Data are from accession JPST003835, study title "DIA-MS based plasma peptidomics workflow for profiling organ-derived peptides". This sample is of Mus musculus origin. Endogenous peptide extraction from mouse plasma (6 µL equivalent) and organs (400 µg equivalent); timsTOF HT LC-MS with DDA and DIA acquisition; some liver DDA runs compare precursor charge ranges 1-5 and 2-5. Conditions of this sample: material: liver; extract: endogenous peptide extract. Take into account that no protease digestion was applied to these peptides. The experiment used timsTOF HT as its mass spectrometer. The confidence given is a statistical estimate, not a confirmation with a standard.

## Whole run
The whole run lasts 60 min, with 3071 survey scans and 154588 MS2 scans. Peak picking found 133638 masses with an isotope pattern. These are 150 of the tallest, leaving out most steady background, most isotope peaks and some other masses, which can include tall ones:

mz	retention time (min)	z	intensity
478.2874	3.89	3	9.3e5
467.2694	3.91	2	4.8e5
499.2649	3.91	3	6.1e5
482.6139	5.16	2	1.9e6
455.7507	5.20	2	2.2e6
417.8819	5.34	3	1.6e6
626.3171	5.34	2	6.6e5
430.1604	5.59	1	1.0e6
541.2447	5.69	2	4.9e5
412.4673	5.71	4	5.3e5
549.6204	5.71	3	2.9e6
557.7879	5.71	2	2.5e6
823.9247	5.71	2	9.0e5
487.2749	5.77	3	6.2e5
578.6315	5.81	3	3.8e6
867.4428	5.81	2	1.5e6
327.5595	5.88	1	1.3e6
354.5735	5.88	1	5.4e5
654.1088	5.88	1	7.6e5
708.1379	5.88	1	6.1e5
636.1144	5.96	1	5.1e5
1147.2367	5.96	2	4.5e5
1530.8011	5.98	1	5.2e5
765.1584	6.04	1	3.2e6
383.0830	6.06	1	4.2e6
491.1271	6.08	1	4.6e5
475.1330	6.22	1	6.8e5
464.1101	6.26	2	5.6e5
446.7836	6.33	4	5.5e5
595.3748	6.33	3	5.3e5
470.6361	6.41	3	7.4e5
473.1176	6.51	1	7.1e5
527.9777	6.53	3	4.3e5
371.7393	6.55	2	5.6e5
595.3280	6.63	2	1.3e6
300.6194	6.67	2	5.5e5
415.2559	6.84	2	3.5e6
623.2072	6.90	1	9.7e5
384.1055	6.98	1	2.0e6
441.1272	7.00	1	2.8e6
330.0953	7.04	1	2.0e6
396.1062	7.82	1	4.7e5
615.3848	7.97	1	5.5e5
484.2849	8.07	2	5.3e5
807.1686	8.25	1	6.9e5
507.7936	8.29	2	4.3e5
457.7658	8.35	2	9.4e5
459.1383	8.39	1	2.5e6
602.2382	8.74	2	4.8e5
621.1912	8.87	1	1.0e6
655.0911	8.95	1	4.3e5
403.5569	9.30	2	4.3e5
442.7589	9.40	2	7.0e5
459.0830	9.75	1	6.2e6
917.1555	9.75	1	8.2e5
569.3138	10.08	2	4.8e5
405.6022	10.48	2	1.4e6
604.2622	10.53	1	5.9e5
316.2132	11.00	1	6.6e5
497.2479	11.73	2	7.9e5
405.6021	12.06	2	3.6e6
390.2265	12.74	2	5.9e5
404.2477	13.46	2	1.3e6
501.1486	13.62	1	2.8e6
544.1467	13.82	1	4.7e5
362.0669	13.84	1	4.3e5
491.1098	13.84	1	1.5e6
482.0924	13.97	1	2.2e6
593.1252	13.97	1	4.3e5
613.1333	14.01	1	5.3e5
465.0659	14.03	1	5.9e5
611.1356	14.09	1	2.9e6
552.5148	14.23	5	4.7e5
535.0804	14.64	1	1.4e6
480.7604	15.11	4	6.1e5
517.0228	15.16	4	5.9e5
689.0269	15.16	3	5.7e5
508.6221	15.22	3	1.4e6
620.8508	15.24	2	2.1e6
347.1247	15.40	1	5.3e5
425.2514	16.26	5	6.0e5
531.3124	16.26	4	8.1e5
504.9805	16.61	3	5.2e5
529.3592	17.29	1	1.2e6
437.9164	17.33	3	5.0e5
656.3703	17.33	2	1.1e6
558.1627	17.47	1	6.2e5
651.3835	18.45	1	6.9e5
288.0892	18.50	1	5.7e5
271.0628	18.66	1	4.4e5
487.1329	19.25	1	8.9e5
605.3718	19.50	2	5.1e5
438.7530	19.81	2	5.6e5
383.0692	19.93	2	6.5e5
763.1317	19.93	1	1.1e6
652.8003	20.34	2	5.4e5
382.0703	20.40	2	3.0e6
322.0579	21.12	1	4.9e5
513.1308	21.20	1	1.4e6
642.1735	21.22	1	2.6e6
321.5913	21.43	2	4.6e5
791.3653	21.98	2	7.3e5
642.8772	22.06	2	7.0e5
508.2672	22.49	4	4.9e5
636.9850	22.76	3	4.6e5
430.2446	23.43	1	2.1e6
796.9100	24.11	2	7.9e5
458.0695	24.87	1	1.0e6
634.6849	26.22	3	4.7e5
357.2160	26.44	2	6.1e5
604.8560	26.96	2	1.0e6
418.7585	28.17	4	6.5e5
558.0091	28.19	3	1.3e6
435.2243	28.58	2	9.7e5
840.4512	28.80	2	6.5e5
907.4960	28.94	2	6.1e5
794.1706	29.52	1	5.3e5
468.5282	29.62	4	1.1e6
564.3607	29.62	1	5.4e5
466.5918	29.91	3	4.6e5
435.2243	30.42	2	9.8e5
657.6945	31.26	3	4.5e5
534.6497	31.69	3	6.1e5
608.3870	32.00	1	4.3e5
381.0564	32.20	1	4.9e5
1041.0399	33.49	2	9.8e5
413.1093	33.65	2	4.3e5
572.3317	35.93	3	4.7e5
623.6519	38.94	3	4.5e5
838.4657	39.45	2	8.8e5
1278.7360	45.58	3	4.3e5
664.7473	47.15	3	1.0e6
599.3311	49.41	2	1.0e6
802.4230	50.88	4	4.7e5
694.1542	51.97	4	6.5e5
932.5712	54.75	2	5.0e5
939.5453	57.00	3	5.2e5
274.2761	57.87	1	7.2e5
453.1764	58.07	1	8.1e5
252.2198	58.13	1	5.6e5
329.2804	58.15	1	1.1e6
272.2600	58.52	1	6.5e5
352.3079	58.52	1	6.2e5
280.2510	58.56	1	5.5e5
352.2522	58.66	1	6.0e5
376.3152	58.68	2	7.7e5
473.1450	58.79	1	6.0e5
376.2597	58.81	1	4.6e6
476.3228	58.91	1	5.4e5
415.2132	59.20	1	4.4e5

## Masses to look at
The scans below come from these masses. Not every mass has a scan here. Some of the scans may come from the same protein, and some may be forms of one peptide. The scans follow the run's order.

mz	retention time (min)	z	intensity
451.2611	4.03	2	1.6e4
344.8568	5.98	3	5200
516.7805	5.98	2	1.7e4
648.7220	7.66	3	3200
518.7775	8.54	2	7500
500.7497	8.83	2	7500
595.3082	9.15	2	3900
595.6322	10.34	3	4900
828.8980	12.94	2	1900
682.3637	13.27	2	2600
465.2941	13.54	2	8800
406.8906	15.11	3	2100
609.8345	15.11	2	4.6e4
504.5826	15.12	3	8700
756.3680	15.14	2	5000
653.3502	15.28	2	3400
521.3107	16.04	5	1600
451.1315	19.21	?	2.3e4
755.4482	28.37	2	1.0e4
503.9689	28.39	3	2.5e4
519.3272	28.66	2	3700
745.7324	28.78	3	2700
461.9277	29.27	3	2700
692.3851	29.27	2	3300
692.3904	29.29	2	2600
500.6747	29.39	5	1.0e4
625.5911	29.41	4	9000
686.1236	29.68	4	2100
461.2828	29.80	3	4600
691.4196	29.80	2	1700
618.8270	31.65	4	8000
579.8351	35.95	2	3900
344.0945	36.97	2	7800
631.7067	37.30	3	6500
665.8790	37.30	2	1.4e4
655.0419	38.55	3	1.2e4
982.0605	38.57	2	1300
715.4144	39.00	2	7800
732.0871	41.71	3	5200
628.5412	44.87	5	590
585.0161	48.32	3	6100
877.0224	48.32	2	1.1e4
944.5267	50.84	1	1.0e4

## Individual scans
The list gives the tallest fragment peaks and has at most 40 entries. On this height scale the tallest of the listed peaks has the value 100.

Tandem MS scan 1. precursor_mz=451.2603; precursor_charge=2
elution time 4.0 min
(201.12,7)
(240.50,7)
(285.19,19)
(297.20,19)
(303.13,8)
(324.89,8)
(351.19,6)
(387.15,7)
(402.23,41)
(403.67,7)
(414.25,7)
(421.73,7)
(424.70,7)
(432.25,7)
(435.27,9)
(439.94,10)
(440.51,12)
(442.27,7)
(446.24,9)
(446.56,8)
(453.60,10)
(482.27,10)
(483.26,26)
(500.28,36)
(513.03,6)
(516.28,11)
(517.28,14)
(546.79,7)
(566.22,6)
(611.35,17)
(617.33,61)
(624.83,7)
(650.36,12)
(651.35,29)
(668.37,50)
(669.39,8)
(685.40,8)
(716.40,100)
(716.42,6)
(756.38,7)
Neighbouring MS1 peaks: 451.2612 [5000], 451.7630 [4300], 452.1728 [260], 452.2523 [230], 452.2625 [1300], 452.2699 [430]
What each peak is:
y4 402.23
y5 +N 516.28
y6 +T 617.33
y7 +V 716.40
b3 +GKV 285.19
b5 +TN 500.28
b7 +PA 668.37
b5-18 482.27
b5-17 483.26
b7-18 650.36
b7-17 651.35
internal VT 201.12
internal PAK 297.20
Proposed sequence: GKVTNPAKS, probability 99%
From: Heparin cofactor 2 (Serpind1, P49182)

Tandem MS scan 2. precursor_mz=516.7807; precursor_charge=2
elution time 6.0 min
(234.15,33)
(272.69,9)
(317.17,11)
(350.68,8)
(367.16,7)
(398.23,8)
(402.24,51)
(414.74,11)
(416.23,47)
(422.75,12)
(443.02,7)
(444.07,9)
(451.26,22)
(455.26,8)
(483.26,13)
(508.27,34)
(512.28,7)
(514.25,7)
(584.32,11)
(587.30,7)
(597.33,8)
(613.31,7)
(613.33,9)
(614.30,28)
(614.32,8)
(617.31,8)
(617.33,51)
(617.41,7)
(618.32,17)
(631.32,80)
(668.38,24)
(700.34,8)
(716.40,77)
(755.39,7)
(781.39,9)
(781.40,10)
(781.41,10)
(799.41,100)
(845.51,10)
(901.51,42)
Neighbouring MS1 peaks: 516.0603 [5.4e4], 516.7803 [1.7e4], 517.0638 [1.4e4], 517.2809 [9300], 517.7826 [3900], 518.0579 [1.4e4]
Relative to scan 1, the neutral mass is about 131.04 Da heavier. Shared peaks include that scan's y4, y6 and y7. Shifted by that mass: that scan's b3 to 416.23 (b4 here), b5 to 631.32 (b6 here), b7 to 799.41 (b8 here).
What each peak is:
y2 +KS 234.15
y4 +PA 402.24
y6 +TN 617.33
y7 +V 716.40
y8(2+) +K 422.75
y9 +G 901.51
y9(2+) 451.26
b3 +MGK 317.17
b4 +V 416.23
b6 +TN 631.32
b8 +PA 799.41
b4-18 398.23
b6-18 613.31
b6-17 614.30
b8-18 781.40
b9-18(2+) 455.26
precursor-17(2+) 508.27
Proposed sequence: MGKVTNPAKS, probability 99%
From: Heparin cofactor 2 (Serpind1, P49182)

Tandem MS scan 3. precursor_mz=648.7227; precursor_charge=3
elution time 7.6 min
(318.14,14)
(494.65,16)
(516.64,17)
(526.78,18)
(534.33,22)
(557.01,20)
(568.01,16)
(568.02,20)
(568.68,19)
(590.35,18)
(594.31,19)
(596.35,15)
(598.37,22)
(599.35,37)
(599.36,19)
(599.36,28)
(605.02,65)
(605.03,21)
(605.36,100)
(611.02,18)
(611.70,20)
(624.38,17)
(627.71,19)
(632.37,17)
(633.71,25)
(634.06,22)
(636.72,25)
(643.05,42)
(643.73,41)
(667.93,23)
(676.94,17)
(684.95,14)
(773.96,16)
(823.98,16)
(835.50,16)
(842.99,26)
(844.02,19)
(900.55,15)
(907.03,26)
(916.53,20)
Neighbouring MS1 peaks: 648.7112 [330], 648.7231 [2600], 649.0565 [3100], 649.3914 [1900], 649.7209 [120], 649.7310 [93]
What each peak is: nothing assigned
Proposed sequence: no reliable match

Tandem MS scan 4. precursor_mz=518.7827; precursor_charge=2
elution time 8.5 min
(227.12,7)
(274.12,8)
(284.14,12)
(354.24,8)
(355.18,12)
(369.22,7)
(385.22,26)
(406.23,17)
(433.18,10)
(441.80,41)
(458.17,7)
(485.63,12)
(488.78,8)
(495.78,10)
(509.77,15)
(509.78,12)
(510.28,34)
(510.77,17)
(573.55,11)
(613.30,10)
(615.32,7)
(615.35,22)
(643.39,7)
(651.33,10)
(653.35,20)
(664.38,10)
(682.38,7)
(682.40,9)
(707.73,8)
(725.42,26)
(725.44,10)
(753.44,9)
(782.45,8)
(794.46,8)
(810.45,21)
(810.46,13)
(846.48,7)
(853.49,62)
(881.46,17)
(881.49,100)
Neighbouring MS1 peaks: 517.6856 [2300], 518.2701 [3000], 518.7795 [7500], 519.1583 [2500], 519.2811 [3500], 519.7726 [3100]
What each peak is:
y2 +AH 227.12
y3 +G 284.14
y4 +A 355.18
b3 +RVE 385.22
b6 +PLS 682.40
b7 +A 753.44
b8 +G 810.45
b9 +A 881.49
b6-18 664.38
a8 782.45
a9 853.49
precursor-18(2+) 509.77
precursor-17(2+) 510.28
Proposed sequence: RVEPLSAGAH, probability 99%
From: Leukotriene-B4 omega-hydroxylase 3 (Cyp4f14, Q9EP75)

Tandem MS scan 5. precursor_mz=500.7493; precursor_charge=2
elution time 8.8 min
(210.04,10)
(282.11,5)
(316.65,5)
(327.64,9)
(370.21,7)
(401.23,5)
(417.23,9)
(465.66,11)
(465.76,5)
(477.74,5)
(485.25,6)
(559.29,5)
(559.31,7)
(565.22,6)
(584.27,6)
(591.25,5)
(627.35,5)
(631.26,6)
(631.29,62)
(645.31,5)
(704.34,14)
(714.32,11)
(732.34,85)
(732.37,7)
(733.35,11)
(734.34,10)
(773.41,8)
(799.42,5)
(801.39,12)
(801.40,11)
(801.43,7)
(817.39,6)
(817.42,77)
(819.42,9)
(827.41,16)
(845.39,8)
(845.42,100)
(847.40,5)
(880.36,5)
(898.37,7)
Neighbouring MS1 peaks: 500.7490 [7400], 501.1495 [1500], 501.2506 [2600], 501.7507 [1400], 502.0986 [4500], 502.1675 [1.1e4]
What each peak is:
y3 +TLH 370.21
b3 +LMR 401.23
b5 +DD 631.29
b6 +T 732.34
b7 +L 845.42
b6-18 714.32
b7-18 827.41
a6 704.34
a7 817.42
Proposed sequence: LMRDDTLH, probability 98%
From: Cytochrome b-c1 complex subunit 7 (Uqcrb, Q9D855)

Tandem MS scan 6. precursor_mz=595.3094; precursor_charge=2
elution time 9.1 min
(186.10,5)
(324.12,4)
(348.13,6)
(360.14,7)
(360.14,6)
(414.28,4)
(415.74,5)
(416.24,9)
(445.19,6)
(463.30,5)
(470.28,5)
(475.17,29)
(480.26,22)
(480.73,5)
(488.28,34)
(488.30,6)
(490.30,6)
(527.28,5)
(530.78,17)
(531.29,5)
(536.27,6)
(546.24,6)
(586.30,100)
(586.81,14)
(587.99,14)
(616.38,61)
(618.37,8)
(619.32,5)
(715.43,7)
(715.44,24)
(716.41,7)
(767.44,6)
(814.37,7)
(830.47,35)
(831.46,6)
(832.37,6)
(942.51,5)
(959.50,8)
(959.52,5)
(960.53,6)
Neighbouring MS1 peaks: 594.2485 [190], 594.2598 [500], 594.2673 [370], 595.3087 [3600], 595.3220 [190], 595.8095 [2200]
What each peak is:
y4 488.28
y5 +K 616.38
y6 +V 715.44
y7 +D 830.47
y7(2+) 415.74
y8 +E 959.52
y8(2+) 480.26
y9(2+) +T 530.78
b3 +ETE 360.14
b4 +D 475.17
y4-18 470.28
y8-17 942.51
precursor-18(2+) 586.30
internal TEDV 445.19
y8+i 960.53
Proposed sequence: ETEDVKEAIR, probability 99%
From: Cytochrome b-c1 complex subunit 7 (Uqcrb, Q9D855)

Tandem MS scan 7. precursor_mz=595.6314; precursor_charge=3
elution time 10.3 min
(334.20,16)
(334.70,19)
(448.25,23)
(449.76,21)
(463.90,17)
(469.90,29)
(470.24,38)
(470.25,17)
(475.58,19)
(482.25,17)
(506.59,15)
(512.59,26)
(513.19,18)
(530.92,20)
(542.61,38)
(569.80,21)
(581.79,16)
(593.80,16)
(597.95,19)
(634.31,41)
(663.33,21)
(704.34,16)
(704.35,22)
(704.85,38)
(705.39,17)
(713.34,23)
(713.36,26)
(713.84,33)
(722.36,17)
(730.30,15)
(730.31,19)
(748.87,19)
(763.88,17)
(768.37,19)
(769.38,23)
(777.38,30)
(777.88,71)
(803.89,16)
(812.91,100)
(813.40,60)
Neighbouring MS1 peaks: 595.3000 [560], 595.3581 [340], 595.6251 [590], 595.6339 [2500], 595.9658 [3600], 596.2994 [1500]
What each peak is:
b8(2+) 448.25
b10(2+) +NE 569.80
b11(2+) +E 634.31
b13(2+) +GT 713.36
b14(2+) +Q 777.38
b15(2+) +A 812.91
b13-18(2+) 704.35
b13-17(2+) 704.85
b14-18(2+) 768.37
b15-18(2+) 803.89
Proposed sequence: KHQSTITVNEEGTQAAA, probability 90%
From: Heparin cofactor 2 (Serpind1, P49182)

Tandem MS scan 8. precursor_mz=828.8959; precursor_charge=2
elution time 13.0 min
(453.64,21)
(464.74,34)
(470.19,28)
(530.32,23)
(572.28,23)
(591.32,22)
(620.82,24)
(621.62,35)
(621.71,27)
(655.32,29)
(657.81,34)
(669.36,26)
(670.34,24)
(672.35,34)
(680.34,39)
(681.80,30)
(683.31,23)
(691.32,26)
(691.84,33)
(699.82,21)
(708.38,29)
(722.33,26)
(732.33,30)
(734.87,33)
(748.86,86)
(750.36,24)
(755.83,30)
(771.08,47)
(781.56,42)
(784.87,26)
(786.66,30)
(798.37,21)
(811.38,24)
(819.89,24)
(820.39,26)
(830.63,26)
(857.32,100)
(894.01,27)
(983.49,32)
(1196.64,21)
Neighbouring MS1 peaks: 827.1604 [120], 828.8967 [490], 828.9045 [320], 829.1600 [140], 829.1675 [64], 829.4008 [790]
What each peak is:
b14(2+) 748.86
precursor-18(2+) 819.89
precursor-17(2+) 820.39
Proposed sequence: HQSTITVNEEGTQAAA, probability 60%
From: Heparin cofactor 2 (Serpind1, P49182), if the peptide is right

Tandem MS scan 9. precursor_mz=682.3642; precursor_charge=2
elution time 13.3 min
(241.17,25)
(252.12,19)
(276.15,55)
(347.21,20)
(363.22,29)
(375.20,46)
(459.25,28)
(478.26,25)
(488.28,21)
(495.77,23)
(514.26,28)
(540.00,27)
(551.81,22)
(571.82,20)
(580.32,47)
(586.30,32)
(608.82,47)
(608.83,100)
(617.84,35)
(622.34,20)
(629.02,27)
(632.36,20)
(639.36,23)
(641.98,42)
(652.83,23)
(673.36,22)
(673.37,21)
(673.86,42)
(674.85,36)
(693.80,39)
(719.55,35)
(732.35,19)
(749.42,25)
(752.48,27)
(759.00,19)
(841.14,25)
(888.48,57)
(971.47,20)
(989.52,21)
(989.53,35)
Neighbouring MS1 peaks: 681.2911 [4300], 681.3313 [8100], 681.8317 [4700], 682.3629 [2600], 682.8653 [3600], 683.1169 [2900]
What each peak is:
y2 +KE 276.15
y5 +VEK 632.36
y7 +QQ 888.48
y8 +T 989.53
y9(2+) +L 551.81
y10(2+) +G 580.32
b4 375.20
b7 +TQQ 732.35
b11(2+) 608.83
b6-18 586.30
precursor-18(2+) 673.36
Proposed sequence: FGGLTQQVEKKE, probability 99%
From: Cysteine and glycine-rich protein 3 (Csrp3, P50462)

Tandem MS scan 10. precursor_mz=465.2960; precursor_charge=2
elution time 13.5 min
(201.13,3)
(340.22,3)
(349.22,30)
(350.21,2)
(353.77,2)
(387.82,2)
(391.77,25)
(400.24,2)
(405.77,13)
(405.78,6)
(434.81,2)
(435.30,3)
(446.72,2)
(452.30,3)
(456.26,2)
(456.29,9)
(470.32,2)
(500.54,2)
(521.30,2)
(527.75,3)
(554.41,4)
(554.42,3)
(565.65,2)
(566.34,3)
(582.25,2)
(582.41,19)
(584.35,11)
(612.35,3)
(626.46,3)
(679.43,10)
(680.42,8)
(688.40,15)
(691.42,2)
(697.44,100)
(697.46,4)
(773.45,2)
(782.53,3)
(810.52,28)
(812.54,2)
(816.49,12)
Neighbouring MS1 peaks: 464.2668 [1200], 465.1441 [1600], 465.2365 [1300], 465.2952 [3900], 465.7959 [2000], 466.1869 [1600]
What each peak is:
y6 688.40
y7 +K 816.49
b5 582.41
b6 +D 697.44
b6(2+) 349.22
b7 +L 810.52
b7(2+) 405.77
y7-17(2+) 400.24
b4-17 452.30
b6-18 679.43
b6-18(2+) 340.22
a7 782.53
precursor-18(2+) 456.29
internal RALD 456.26
Proposed sequence: IKRALDLT, probability 99%
From: Cytochrome b-c1 complex subunit 7 (Uqcrb, Q9D855)

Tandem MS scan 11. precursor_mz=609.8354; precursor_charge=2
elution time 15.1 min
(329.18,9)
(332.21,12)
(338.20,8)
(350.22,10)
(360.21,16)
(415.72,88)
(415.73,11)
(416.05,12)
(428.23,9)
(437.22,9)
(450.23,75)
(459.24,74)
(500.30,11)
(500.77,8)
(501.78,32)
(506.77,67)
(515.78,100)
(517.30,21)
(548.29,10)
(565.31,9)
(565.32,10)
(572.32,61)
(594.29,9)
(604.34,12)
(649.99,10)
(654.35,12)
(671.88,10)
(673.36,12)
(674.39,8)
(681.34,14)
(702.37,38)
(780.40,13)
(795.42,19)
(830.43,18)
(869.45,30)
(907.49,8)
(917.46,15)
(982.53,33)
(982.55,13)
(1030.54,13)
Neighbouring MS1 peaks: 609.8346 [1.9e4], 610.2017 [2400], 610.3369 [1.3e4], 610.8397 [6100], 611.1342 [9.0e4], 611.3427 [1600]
What each peak is:
y5 517.30
y6 +H 654.35
y8 +SQ 869.45
y9 +I 982.53
b3 +HVI 350.22
b5 +SQ 565.31
b6 +H 702.37
b7 +Q 830.43
b7(2+) 415.72
b8 +S 917.46
b8(2+) 459.24
b9 +L 1030.54
b9(2+) 515.78
b10(2+) +L 572.32
b3-18 332.21
b5-17 548.29
b8-18(2+) 450.23
b9-18(2+) 506.77
internal ISQ 329.18
Proposed sequence: HVISQHQSLLG, probability 99%
From: ATP synthase F(1) complex subunit alpha, mitochondrial (Atp5f1a, Q03265)

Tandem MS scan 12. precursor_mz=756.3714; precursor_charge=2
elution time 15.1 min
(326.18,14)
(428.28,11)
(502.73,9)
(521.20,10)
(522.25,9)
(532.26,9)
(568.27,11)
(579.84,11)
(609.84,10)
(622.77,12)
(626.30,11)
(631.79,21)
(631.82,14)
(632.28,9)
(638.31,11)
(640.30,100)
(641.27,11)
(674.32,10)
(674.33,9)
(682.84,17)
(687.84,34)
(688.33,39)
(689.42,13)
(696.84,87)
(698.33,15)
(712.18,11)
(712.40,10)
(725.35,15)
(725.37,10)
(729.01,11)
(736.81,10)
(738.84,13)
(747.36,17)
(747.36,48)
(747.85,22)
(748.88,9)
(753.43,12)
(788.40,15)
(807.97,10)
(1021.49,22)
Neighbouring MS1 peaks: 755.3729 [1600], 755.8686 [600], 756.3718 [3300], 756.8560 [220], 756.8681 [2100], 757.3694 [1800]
What each peak is:
y7 638.31
y8 +S 725.35
b9 1021.49
b11(2+) +GG 568.27
b13(2+) +GS 640.30
b14(2+) +L 696.84
b9-17(2+) 502.73
b14-18(2+) 687.84
b14-17(2+) 688.33
precursor-18(2+) 747.36
precursor-17(2+) 747.85
Proposed sequence: RAAKMNDSFGGGSLT, probability 90%
From: ATP synthase F(1) complex subunit alpha, mitochondrial (Atp5f1a, Q03265)

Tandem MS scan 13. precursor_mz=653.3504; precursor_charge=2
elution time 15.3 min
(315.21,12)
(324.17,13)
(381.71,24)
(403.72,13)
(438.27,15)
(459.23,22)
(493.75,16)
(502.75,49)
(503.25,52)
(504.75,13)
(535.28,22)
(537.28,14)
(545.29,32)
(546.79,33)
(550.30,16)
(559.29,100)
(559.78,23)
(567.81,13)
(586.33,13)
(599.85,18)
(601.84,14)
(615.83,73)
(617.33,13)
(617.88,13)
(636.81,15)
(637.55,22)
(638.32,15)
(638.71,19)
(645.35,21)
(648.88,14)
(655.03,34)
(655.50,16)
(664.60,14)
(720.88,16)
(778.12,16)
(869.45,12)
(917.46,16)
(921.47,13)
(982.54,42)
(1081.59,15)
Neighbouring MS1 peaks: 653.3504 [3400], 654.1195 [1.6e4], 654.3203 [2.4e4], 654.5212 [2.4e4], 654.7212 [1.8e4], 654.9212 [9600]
Relative to scan 11, the neutral mass is about 87.03 Da heavier. The peaks in common include scan 11's y8 and y9. Moved by the same mass, divided by the ion's charge: scan 11's b7 to 917.46 (b8 here), b7(2+) to 459.23 (b8(2+) here), b8(2+) to 502.75 (b9(2+) here), b9(2+) to 559.29 (b10(2+) here), b10(2+) to 615.83 (b11(2+) here).
What each peak is:
y8 869.45
y9 +I 982.54
y10 +V 1081.59
b3 +SHV 324.17
b8 917.46
b8(2+) 459.23
b9(2+) +S 502.75
b10(2+) +L 559.29
b11(2+) +L 615.83
b9-18(2+) 493.75
b9(2+)+i 503.25
Proposed sequence: SHVISQHQSLLG, probability 99%
From: ATP synthase F(1) complex subunit alpha, mitochondrial (Atp5f1a, Q03265)

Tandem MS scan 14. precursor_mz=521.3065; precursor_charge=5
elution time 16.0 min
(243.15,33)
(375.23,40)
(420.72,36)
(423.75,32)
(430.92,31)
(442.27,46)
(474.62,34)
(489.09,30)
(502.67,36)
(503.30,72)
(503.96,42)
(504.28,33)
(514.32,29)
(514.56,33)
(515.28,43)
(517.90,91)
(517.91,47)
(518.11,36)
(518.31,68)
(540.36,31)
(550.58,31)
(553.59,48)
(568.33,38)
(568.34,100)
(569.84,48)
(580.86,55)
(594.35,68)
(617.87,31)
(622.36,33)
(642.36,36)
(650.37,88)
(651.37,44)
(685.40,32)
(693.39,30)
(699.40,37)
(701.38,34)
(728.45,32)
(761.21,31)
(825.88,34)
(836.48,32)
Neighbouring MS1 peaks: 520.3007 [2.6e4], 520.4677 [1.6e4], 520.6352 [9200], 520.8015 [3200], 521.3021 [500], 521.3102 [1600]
What each peak is:
y3 +VRT 375.23
y4 +Q 503.30
y5 +F 650.37
y10(2+) 568.33
y11(2+) +V 617.87
y12(2+) +Y 699.40
y18(3+) 685.40
y4-18(2+) 243.15
b10-18(2+) 594.35
precursor-17(5+) 517.90
Proposed sequence: EKYKPFKGVKYVTKAGKFQVRT, probability 90%
From: AP-3 complex subunit mu-1 (Ap3m1, Q9JKC8)

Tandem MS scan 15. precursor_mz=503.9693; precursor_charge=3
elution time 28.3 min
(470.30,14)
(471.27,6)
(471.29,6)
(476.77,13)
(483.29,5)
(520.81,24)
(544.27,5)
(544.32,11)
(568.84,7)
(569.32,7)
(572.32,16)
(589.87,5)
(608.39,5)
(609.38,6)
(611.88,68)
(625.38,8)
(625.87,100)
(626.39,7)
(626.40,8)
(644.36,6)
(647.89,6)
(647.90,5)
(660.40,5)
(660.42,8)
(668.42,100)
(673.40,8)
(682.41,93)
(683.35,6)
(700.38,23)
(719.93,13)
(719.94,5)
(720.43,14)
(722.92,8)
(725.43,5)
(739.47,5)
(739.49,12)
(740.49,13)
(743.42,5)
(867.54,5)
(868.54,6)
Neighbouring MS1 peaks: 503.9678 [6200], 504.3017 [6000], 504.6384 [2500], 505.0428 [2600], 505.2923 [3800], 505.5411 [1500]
What each peak is:
y4 470.30
y5 +R 626.39
y6 +L 739.49
y8 +GA 867.54
y14(2+) 719.93
b6 572.32
b8 +AG 700.38
b11(2+) +ALR 520.81
b12(2+) +P 569.32
b13(2+) +L 625.87
b14(2+) +L 682.41
y5-17 609.38
y13-18(2+) 660.40
b8-17 683.35
b14-18(2+) 673.40
a6 544.32
y14(2+)+i 720.43
y8+i 868.54
Proposed sequence: ATSRGVAGALRPLLQ, probability 99%
From: Cytochrome b-c1 complex subunit Rieske, mitochondrial (Uqcrfs1, Q9CR68)

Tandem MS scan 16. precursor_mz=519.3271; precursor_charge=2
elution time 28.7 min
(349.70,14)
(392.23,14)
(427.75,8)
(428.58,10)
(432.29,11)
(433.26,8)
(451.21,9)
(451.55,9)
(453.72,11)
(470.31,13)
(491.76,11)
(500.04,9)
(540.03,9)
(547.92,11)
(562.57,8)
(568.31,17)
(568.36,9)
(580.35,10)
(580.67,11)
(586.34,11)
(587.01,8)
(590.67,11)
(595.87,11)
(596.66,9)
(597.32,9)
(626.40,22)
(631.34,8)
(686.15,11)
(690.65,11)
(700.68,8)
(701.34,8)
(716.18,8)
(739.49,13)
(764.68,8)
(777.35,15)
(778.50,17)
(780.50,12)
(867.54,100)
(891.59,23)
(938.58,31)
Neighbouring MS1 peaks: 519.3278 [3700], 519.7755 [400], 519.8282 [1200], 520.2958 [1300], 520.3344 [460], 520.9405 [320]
Relative to scan 15, this peptide measures about 472.25 Da lighter. The peaks in common include scan 15's y4, y5, y6 and y8.
What each peak is:
y4 470.31
y5 +R 626.40
y6 +L 739.49
y8 +GA 867.54
y9 +A 938.58
b6 568.36
b8 +PL 778.50
b9 +L 891.59
Proposed sequence: VAGALRPLLQ, probability 99%
From: Cytochrome b-c1 complex subunit Rieske, mitochondrial (Uqcrfs1, Q9CR68)

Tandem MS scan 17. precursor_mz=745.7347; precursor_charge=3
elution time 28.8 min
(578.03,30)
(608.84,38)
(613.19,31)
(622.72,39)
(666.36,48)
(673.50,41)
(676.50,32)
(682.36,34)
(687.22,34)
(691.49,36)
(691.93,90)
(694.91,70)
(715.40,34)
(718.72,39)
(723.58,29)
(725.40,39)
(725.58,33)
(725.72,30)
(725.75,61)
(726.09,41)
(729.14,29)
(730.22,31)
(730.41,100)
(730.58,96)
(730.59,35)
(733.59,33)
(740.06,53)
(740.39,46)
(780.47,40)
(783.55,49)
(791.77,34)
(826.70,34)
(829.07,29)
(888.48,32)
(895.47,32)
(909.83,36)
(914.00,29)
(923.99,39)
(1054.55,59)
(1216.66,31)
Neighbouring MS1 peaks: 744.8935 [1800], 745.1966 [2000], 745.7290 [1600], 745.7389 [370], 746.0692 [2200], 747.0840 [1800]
What each peak is:
y7 888.48
y11 1216.66
y11(2+) 608.84
y12(2+) +F 682.36
precursor-17(3+) 740.06
Proposed sequence: KNFGPTGIGFGGLTQQVEKKE, probability 60%
From: Cysteine and glycine-rich protein 3 (Csrp3, P50462), if the peptide is right

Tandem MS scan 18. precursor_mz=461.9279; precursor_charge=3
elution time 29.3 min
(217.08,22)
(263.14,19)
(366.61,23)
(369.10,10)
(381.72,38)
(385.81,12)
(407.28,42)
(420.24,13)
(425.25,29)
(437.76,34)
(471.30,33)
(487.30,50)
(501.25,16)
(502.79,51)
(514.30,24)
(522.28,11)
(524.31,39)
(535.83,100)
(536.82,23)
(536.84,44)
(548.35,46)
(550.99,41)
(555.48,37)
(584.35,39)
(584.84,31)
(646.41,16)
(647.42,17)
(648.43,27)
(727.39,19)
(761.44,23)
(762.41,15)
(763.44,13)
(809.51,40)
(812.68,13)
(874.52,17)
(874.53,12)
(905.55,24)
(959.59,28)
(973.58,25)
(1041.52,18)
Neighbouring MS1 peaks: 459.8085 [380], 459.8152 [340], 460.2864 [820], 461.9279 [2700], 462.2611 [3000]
What each peak is:
y2 +PF 263.14
y5 +VKR 646.41
y6 +D 761.44
y7 +L 874.52
y7(2+) 437.76
y8 +V 973.58
y8(2+) 487.30
y9(2+) +P 535.83
y10(2+) +P 584.35
b2 +SE 217.08
internal PVLDV 524.31
Proposed sequence: SEPPVLDVKRPF, probability 99%
From: Cytochrome b-c1 complex subunit Rieske, mitochondrial (Uqcrfs1, Q9CR68)

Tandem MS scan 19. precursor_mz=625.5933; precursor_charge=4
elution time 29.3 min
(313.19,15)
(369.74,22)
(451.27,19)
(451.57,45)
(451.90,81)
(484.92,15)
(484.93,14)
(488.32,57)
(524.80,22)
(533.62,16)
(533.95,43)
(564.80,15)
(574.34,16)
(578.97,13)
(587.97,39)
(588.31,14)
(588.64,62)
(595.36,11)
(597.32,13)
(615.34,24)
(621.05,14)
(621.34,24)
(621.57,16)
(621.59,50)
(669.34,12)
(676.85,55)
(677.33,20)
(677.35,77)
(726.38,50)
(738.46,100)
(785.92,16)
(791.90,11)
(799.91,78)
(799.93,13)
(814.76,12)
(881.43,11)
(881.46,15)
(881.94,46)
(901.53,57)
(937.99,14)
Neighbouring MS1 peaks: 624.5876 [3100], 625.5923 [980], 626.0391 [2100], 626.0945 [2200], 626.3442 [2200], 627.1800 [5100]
What each peak is:
y4 488.32
y5(2+) +H 313.19
y6 +L 738.46
y6(2+) 369.74
y7 +Y 901.53
y7(2+) 451.27
y8(2+) +F 524.80
y9(2+) +V 574.34
b12(2+) 676.85
b12(3+) 451.57
b13(2+) +V 726.38
b14(2+) +F 799.91
b14(3+) 533.62
b15(3+) +Y 587.97
b16(2+) +L 937.99
y15-18(2+) 881.46
y15-17(2+) 881.94
precursor-17(4+) 621.34
precursor-17(4+)+i 621.59
b12(2+)+i 677.35
Proposed sequence: RRPPGREAYPGDVFYLHSRLL, probability 90%
From: ATP synthase F(1) complex subunit alpha, mitochondrial (Atp5f1a, Q03265)

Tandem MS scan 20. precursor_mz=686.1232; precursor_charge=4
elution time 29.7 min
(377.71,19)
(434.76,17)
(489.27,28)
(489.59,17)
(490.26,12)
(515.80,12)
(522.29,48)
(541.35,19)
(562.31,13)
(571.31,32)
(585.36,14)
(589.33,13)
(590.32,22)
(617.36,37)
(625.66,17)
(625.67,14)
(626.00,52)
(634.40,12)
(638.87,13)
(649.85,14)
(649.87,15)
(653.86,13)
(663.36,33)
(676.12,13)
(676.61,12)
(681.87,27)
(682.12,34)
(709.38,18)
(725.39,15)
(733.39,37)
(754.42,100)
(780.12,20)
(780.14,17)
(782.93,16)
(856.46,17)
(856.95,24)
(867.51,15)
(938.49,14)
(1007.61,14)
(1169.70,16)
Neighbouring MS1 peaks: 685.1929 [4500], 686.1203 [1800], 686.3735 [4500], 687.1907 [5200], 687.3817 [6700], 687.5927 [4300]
What each peak is:
y5 617.36
y6 +H 754.42
y6(2+) 377.71
y7 +L 867.51
y8(2+) +Y 515.80
y9(2+) +F 589.33
b13(2+) 733.39
b13(3+) 489.27
b14(2+) +V 782.93
b14(3+) 522.29
b15(2+) +F 856.46
b15(3+) 571.31
b16(3+) +Y 625.66
b17(3+) +L 663.36
b10-17(2+) 590.32
precursor-17(4+) 681.87
b15(2+)+i 856.95
Proposed sequence: LRRPPGREAYPGDVFYLHSRLLE, probability 90%
From: ATP synthase F(1) complex subunit alpha, mitochondrial (Atp5f1a, Q03265)

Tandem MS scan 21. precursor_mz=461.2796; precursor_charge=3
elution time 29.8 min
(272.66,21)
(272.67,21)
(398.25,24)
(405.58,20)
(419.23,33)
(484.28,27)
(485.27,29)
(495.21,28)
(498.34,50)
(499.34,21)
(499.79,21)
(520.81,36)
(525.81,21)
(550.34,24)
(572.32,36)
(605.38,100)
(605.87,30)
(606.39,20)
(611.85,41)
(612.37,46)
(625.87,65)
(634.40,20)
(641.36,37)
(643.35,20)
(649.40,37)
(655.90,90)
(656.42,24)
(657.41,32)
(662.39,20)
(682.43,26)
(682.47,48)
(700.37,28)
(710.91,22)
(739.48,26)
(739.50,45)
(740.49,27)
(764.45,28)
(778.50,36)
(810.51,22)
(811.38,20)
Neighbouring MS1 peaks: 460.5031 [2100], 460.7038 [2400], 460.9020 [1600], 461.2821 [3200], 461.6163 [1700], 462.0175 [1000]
Against scan 15, the neutral mass is about 128.07 Da lighter. The peaks in common include scan 15's b6, b8, b11(2+) and b13(2+). Shifted by that mass, divided by the ion's charge: that scan's y8 to 739.48 (y7 here), y14(2+) to 655.90 (y13(2+) here).
What each peak is:
y4 498.34
y6 +AL 682.47
y7 +G 739.48
y8 +A 810.51
y12(2+) 605.38
y13(2+) +T 655.90
b6 572.32
b7 +A 643.35
b8 +G 700.37
b11(2+) +ALR 520.81
b13(2+) +PL 625.87
internal GALR 398.25
Proposed sequence: ATSRGVAGALRPLL, probability 99%
From: Cytochrome b-c1 complex subunit Rieske, mitochondrial (Uqcrfs1, Q9CR68)

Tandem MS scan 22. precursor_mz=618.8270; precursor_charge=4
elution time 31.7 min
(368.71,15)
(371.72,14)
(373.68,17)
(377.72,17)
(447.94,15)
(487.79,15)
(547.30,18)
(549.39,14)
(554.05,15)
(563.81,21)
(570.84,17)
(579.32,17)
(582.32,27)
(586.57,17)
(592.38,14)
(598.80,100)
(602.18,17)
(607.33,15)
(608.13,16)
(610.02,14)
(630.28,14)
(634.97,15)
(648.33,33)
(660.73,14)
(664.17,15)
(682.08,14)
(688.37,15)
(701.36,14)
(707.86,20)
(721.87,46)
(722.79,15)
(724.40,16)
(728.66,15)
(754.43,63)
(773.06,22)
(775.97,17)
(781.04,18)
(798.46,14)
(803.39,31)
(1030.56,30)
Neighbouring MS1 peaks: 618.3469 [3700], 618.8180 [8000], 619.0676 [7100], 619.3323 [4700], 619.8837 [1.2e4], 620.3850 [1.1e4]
Against scan 20, this peptide measures about 269.18 Da lighter. Recurring here: that scan's y6 and y6(2+). Moved by the same mass, divided by the ion's charge: that scan's b13(2+) to 598.80 (b11(2+) here), b14(2+) to 648.33 (b12(2+) here), b15(2+) to 721.87 (b13(2+) here).
What each peak is:
y6 754.43
y6(2+) 377.72
y8 +YL 1030.56
b11(2+) 598.80
b12(2+) +V 648.33
b13(2+) +F 721.87
b14(2+) +Y 803.39
y6-18(2+) 368.71
Proposed sequence: RPPGREAYPGDVFYLHSRLLE, probability 90%
From: ATP synthase F(1) complex subunit alpha, mitochondrial (Atp5f1a, Q03265)

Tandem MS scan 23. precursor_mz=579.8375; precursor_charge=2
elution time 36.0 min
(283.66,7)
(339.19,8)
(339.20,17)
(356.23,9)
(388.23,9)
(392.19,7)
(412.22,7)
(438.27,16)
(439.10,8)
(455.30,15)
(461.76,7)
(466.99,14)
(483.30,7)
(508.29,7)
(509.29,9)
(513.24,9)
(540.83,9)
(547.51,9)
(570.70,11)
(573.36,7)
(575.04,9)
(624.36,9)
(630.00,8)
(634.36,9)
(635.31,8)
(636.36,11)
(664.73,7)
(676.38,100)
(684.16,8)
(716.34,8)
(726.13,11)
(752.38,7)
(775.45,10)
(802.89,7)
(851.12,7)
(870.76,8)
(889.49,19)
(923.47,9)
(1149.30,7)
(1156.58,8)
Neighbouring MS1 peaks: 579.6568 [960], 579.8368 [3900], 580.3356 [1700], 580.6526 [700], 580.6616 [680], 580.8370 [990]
What each peak is:
y4 508.29
y6 +PA 676.38
y7 +V 775.45
y7(2+) 388.23
y8 +N 889.49
b5 483.30
b7-17 634.36
a5 455.30
Proposed sequence: VGLNVPASVRF, probability 90%
From: Cytochrome b-c1 complex subunit Rieske, mitochondrial (Uqcrfs1, Q9CR68)

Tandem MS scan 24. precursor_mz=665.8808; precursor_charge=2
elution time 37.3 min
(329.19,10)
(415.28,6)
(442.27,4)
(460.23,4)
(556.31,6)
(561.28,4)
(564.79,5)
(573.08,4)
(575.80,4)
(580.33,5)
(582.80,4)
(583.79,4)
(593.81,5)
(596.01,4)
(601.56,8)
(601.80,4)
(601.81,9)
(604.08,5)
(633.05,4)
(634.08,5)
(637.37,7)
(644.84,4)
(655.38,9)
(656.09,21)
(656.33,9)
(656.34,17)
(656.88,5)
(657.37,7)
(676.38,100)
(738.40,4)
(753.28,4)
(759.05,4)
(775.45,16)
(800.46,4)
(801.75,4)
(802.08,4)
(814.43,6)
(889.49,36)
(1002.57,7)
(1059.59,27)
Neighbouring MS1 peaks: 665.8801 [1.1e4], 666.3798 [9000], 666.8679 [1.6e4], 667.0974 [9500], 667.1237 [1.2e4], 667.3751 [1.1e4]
Compared with scan 23, the neutral mass is about 172.09 Da heavier. The peaks in common include scan 23's y6, y7 and y8. Shifted by that mass: scan 23's b5 to 655.38 (b7 here).
What each peak is:
y6 676.38
y7 +V 775.45
y8 +N 889.49
y9 +L 1002.57
y10 +G 1059.59
b4 329.19
b5 +L 442.27
b6 +N 556.31
b7 +V 655.38
b7-18 637.37
precursor-18(2+) 656.88
precursor-17(2+) 657.37
Proposed sequence: ATVGLNVPASVRF, probability 90%
From: Cytochrome b-c1 complex subunit Rieske, mitochondrial (Uqcrfs1, Q9CR68)

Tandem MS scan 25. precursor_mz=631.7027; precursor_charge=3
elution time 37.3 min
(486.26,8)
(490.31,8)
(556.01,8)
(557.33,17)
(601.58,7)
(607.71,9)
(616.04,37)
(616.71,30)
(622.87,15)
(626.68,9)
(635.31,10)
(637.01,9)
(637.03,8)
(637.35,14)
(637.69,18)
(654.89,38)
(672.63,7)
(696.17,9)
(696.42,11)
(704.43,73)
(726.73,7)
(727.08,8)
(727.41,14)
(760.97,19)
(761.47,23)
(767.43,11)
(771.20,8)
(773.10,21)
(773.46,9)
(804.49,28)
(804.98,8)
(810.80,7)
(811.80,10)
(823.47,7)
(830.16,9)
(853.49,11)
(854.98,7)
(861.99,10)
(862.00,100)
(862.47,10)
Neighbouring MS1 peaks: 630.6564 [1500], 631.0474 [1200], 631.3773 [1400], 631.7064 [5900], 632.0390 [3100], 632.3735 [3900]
What each peak is:
y12(2+) 654.89
y13(2+) +V 704.43
y14(2+) +L 760.97
y15(2+) +S 804.49
y16(2+) +D 862.00
b5 486.26
y16-17(2+) 853.49
y14(2+)+i 761.47
Proposed sequence: AVDSLVPIGRGQRELIIG, probability 90%
From: ATP synthase F(1) complex subunit alpha, mitochondrial (Atp5f1a, Q03265)

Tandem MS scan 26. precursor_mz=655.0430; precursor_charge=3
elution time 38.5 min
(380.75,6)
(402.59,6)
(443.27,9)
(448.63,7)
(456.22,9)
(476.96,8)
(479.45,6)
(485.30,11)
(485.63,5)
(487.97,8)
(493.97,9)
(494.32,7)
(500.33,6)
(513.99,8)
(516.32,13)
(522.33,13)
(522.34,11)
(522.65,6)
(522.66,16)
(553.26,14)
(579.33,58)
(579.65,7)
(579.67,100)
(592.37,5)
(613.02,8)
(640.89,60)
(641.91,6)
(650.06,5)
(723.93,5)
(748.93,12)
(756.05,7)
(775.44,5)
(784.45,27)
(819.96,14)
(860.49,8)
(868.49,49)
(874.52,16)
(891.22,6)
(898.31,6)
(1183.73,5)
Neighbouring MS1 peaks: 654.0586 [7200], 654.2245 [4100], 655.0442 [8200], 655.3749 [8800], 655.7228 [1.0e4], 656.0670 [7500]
What each peak is:
y7 874.52
y10 +PVL 1183.73
y10(2+) 592.37
y11(2+) +P 640.89
y13(2+) +SE 748.93
y14(2+) +A 784.45
y15(2+) +A 819.96
y16(2+) +P 868.49
y16(3+) 579.33
y8-18(2+) 485.30
y14-18(2+) 775.44
internal PAASEP 553.26
y16(3+)+i 579.67
Proposed sequence: GAVPAASEPPVLDVKRPFL, probability 90%
From: Cytochrome b-c1 complex subunit Rieske, mitochondrial (Uqcrfs1, Q9CR68)

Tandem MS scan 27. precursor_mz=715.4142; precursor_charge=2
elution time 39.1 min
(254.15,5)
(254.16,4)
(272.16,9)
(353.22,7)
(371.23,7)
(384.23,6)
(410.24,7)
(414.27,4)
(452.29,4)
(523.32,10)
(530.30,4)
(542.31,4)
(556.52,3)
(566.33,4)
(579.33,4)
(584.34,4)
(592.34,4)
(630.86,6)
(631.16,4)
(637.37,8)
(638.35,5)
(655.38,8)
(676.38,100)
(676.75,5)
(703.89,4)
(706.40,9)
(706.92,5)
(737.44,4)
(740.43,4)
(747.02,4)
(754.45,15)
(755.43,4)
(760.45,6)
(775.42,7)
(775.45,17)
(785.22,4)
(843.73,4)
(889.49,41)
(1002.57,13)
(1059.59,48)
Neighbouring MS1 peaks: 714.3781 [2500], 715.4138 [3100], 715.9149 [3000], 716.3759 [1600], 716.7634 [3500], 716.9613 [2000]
Relative to scan 24, this peptide measures about 99.07 Da heavier. Shared peaks include scan 24's y6, y7, y8, y9 and y10. Moved by the same mass: that scan's b6 to 655.38 (b7 here), b7 to 754.45 (b8 here).
What each peak is:
y5 579.33
y6 +P 676.38
y7 +V 775.45
y8 +N 889.49
y9 +L 1002.57
y10 +G 1059.59
y10(2+) 530.30
b3 +VAT 272.16
b4 +V 371.23
b7 +GLN 655.38
b8 +V 754.45
b3-18 254.15
b4-18 353.22
b5-18 410.24
b6-18 523.32
b7-18 637.37
b7-17 638.35
precursor-18(2+) 706.40
internal VGLN 384.23
Proposed sequence: VATVGLNVPASVRF, probability 99%
From: Cytochrome b-c1 complex subunit Rieske, mitochondrial (Uqcrfs1, Q9CR68)

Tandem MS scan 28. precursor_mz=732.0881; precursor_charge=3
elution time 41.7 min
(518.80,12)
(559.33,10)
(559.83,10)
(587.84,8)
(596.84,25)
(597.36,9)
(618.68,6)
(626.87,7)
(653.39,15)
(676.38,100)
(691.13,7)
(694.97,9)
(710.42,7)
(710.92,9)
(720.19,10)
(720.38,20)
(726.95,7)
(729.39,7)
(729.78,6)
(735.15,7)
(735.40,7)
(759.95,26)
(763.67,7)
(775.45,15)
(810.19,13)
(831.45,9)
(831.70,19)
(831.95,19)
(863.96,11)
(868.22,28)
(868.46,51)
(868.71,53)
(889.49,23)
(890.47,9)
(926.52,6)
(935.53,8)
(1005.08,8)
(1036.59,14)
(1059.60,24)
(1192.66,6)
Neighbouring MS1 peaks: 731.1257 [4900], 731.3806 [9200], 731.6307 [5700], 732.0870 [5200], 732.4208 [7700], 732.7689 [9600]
Against scan 27, the neutral mass is about 764.43 Da heavier. Recurring here: that scan's y6, y7, y8 and y10. Shifted by that mass: that scan's b3 to 1036.59 (b11 here).
What each peak is:
y6 676.38
y7 +V 775.45
y8 +N 889.49
y10 +GL 1059.60
y20(2+) 1005.08
b10 935.53
b11 +T 1036.59
b11(2+) 518.80
b13 +VG 1192.66
b13(2+) 596.84
b14(2+) +L 653.39
b15(2+) +N 710.42
b16(2+) +V 759.95
b12-18(2+) 559.33
b12-17(2+) 559.83
b13-18(2+) 587.84
b15(2+)+i 710.92
Proposed sequence: GQAAARPLVATVGLNVPASVRF, probability 90%
From: Cytochrome b-c1 complex subunit Rieske, mitochondrial (Uqcrfs1, Q9CR68)

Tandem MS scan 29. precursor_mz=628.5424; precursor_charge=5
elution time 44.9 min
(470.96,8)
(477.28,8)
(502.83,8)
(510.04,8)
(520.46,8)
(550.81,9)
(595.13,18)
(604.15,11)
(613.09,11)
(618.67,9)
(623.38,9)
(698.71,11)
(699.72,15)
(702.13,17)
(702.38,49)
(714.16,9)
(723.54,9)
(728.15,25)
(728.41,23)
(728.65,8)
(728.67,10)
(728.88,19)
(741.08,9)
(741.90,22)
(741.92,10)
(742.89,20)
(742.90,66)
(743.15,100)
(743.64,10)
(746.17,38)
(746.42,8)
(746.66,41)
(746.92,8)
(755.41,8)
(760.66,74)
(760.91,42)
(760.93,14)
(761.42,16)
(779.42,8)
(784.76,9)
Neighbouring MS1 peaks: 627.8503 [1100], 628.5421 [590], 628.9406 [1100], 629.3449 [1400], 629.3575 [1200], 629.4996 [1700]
What each peak is: nothing assigned
Proposed sequence: unidentified

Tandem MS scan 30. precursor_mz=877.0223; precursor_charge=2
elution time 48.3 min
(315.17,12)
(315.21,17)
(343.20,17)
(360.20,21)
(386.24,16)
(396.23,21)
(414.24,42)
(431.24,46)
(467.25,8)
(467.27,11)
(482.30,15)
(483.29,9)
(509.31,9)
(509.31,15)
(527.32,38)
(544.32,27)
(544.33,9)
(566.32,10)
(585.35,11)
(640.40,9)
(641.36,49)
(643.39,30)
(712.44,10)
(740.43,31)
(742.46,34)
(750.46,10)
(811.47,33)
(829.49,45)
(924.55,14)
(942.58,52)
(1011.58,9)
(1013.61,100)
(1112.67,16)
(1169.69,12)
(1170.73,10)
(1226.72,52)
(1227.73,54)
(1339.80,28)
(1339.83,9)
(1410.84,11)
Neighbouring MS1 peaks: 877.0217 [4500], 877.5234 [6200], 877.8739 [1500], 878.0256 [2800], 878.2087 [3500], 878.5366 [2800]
What each peak is:
y3 +ARN 360.20
y4 +A 431.24
y5 +I 544.32
y6 +V 643.39
y7 +V 742.46
y8 +S 829.49
y9 +L 942.58
y10 +A 1013.61
y11 +V 1112.67
y12 +G 1169.69
y12(2+) 585.35
y13 +G 1226.72
y14 +L 1339.80
y15 +A 1410.84
b4 343.20
b5 +A 414.24
b6 +L 527.32
b8 +GG 641.36
b9 +V 740.43
b10 +A 811.47
b11 +L 924.55
b12 +S 1011.58
b5-18 396.23
b6-18 509.31
b7-18 566.32
a9 712.44
y13+i 1227.73
Proposed sequence: ATAVALGGVALSVVIAARN, probability 99%
From: Peptidyl-prolyl cis-trans isomerase FKBP8 (Fkbp8, O35465)

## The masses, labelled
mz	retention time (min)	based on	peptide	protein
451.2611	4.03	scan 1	GKVTNPAKS	Serpind1
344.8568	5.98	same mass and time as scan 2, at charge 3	MGKVTNPAKS	Serpind1
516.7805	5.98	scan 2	MGKVTNPAKS	Serpind1
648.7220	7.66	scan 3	unknown	-
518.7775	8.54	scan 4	RVEPLSAGAH	Cyp4f14
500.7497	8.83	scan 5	LMRDDTLH	Uqcrb
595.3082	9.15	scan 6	ETEDVKEAIR	Uqcrb
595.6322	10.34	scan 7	KHQSTITVNEEGTQAAA	Serpind1
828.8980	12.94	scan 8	HQSTITVNEEGTQAAA (uncertain)	Serpind1, if the peptide is right
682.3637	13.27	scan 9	FGGLTQQVEKKE	Csrp3
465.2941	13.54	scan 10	IKRALDLT	Uqcrb
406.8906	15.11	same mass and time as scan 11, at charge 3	HVISQHQSLLG	Atp5f1a
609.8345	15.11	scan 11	HVISQHQSLLG	Atp5f1a
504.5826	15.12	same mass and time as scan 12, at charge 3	RAAKMNDSFGGGSLT	Atp5f1a
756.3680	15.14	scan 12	RAAKMNDSFGGGSLT	Atp5f1a
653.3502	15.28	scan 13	SHVISQHQSLLG	Atp5f1a
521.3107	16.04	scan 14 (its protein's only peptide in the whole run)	EKYKPFKGVKYVTKAGKFQVRT	Ap3m1 (rests on one peptide)
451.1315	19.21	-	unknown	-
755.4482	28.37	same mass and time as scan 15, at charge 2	ATSRGVAGALRPLLQ	Uqcrfs1
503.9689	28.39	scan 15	ATSRGVAGALRPLLQ	Uqcrfs1
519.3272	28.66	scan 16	VAGALRPLLQ	Uqcrfs1
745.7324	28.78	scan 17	KNFGPTGIGFGGLTQQVEKKE (uncertain)	Csrp3, if the peptide is right
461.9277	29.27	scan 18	SEPPVLDVKRPF	Uqcrfs1
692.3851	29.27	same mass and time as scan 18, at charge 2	SEPPVLDVKRPF	Uqcrfs1
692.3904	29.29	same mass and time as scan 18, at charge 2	SEPPVLDVKRPF	Uqcrfs1
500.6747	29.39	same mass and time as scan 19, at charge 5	RRPPGREAYPGDVFYLHSRLL	Atp5f1a
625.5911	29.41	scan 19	RRPPGREAYPGDVFYLHSRLL	Atp5f1a
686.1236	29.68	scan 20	LRRPPGREAYPGDVFYLHSRLLE	Atp5f1a
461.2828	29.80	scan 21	ATSRGVAGALRPLL	Uqcrfs1
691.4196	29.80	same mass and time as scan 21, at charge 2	ATSRGVAGALRPLL	Uqcrfs1
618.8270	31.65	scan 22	RPPGREAYPGDVFYLHSRLLE	Atp5f1a
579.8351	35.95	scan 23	VGLNVPASVRF	Uqcrfs1
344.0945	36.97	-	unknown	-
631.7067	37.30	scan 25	AVDSLVPIGRGQRELIIG	Atp5f1a
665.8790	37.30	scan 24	ATVGLNVPASVRF	Uqcrfs1
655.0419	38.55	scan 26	GAVPAASEPPVLDVKRPFL	Uqcrfs1
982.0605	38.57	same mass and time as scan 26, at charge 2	GAVPAASEPPVLDVKRPFL	Uqcrfs1
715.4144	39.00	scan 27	VATVGLNVPASVRF	Uqcrfs1
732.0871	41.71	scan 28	GQAAARPLVATVGLNVPASVRF	Uqcrfs1
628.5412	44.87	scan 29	unknown	-
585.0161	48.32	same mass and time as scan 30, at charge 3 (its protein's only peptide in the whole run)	ATAVALGGVALSVVIAARN	Fkbp8 (rests on one peptide)
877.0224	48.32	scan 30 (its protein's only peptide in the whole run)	ATAVALGGVALSVVIAARN	Fkbp8 (rests on one peptide)
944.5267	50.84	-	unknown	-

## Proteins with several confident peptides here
- Scans 1, 2 and 7: 3 peptides of Heparin cofactor 2 (Serpind1, P49182). These scans cover residues 417-433 and 469-478 of its 478 residues. Scan 8 may belong here too.
- Scans 5, 6 and 10: 3 peptides of Cytochrome b-c1 complex subunit 7 (Uqcrb, Q9D855). These scans cover residues 32-49 and 63-70 of its 111 residues.
- Scans 11, 12, 13, 19, 20, 22 and 25: 7 peptides of ATP synthase F(1) complex subunit alpha, mitochondrial (Atp5f1a, Q03265). These scans cover residues 195-212, 328-365 and 513-524 of its 553 residues.
- Scans 15, 16, 18, 21, 23, 24, 26, 27 and 28: 9 peptides of Cytochrome b-c1 complex subunit Rieske, mitochondrial (Uqcrfs1, Q9CR68). These scans cover residues 17-50 and 57-78 of its 274 residues.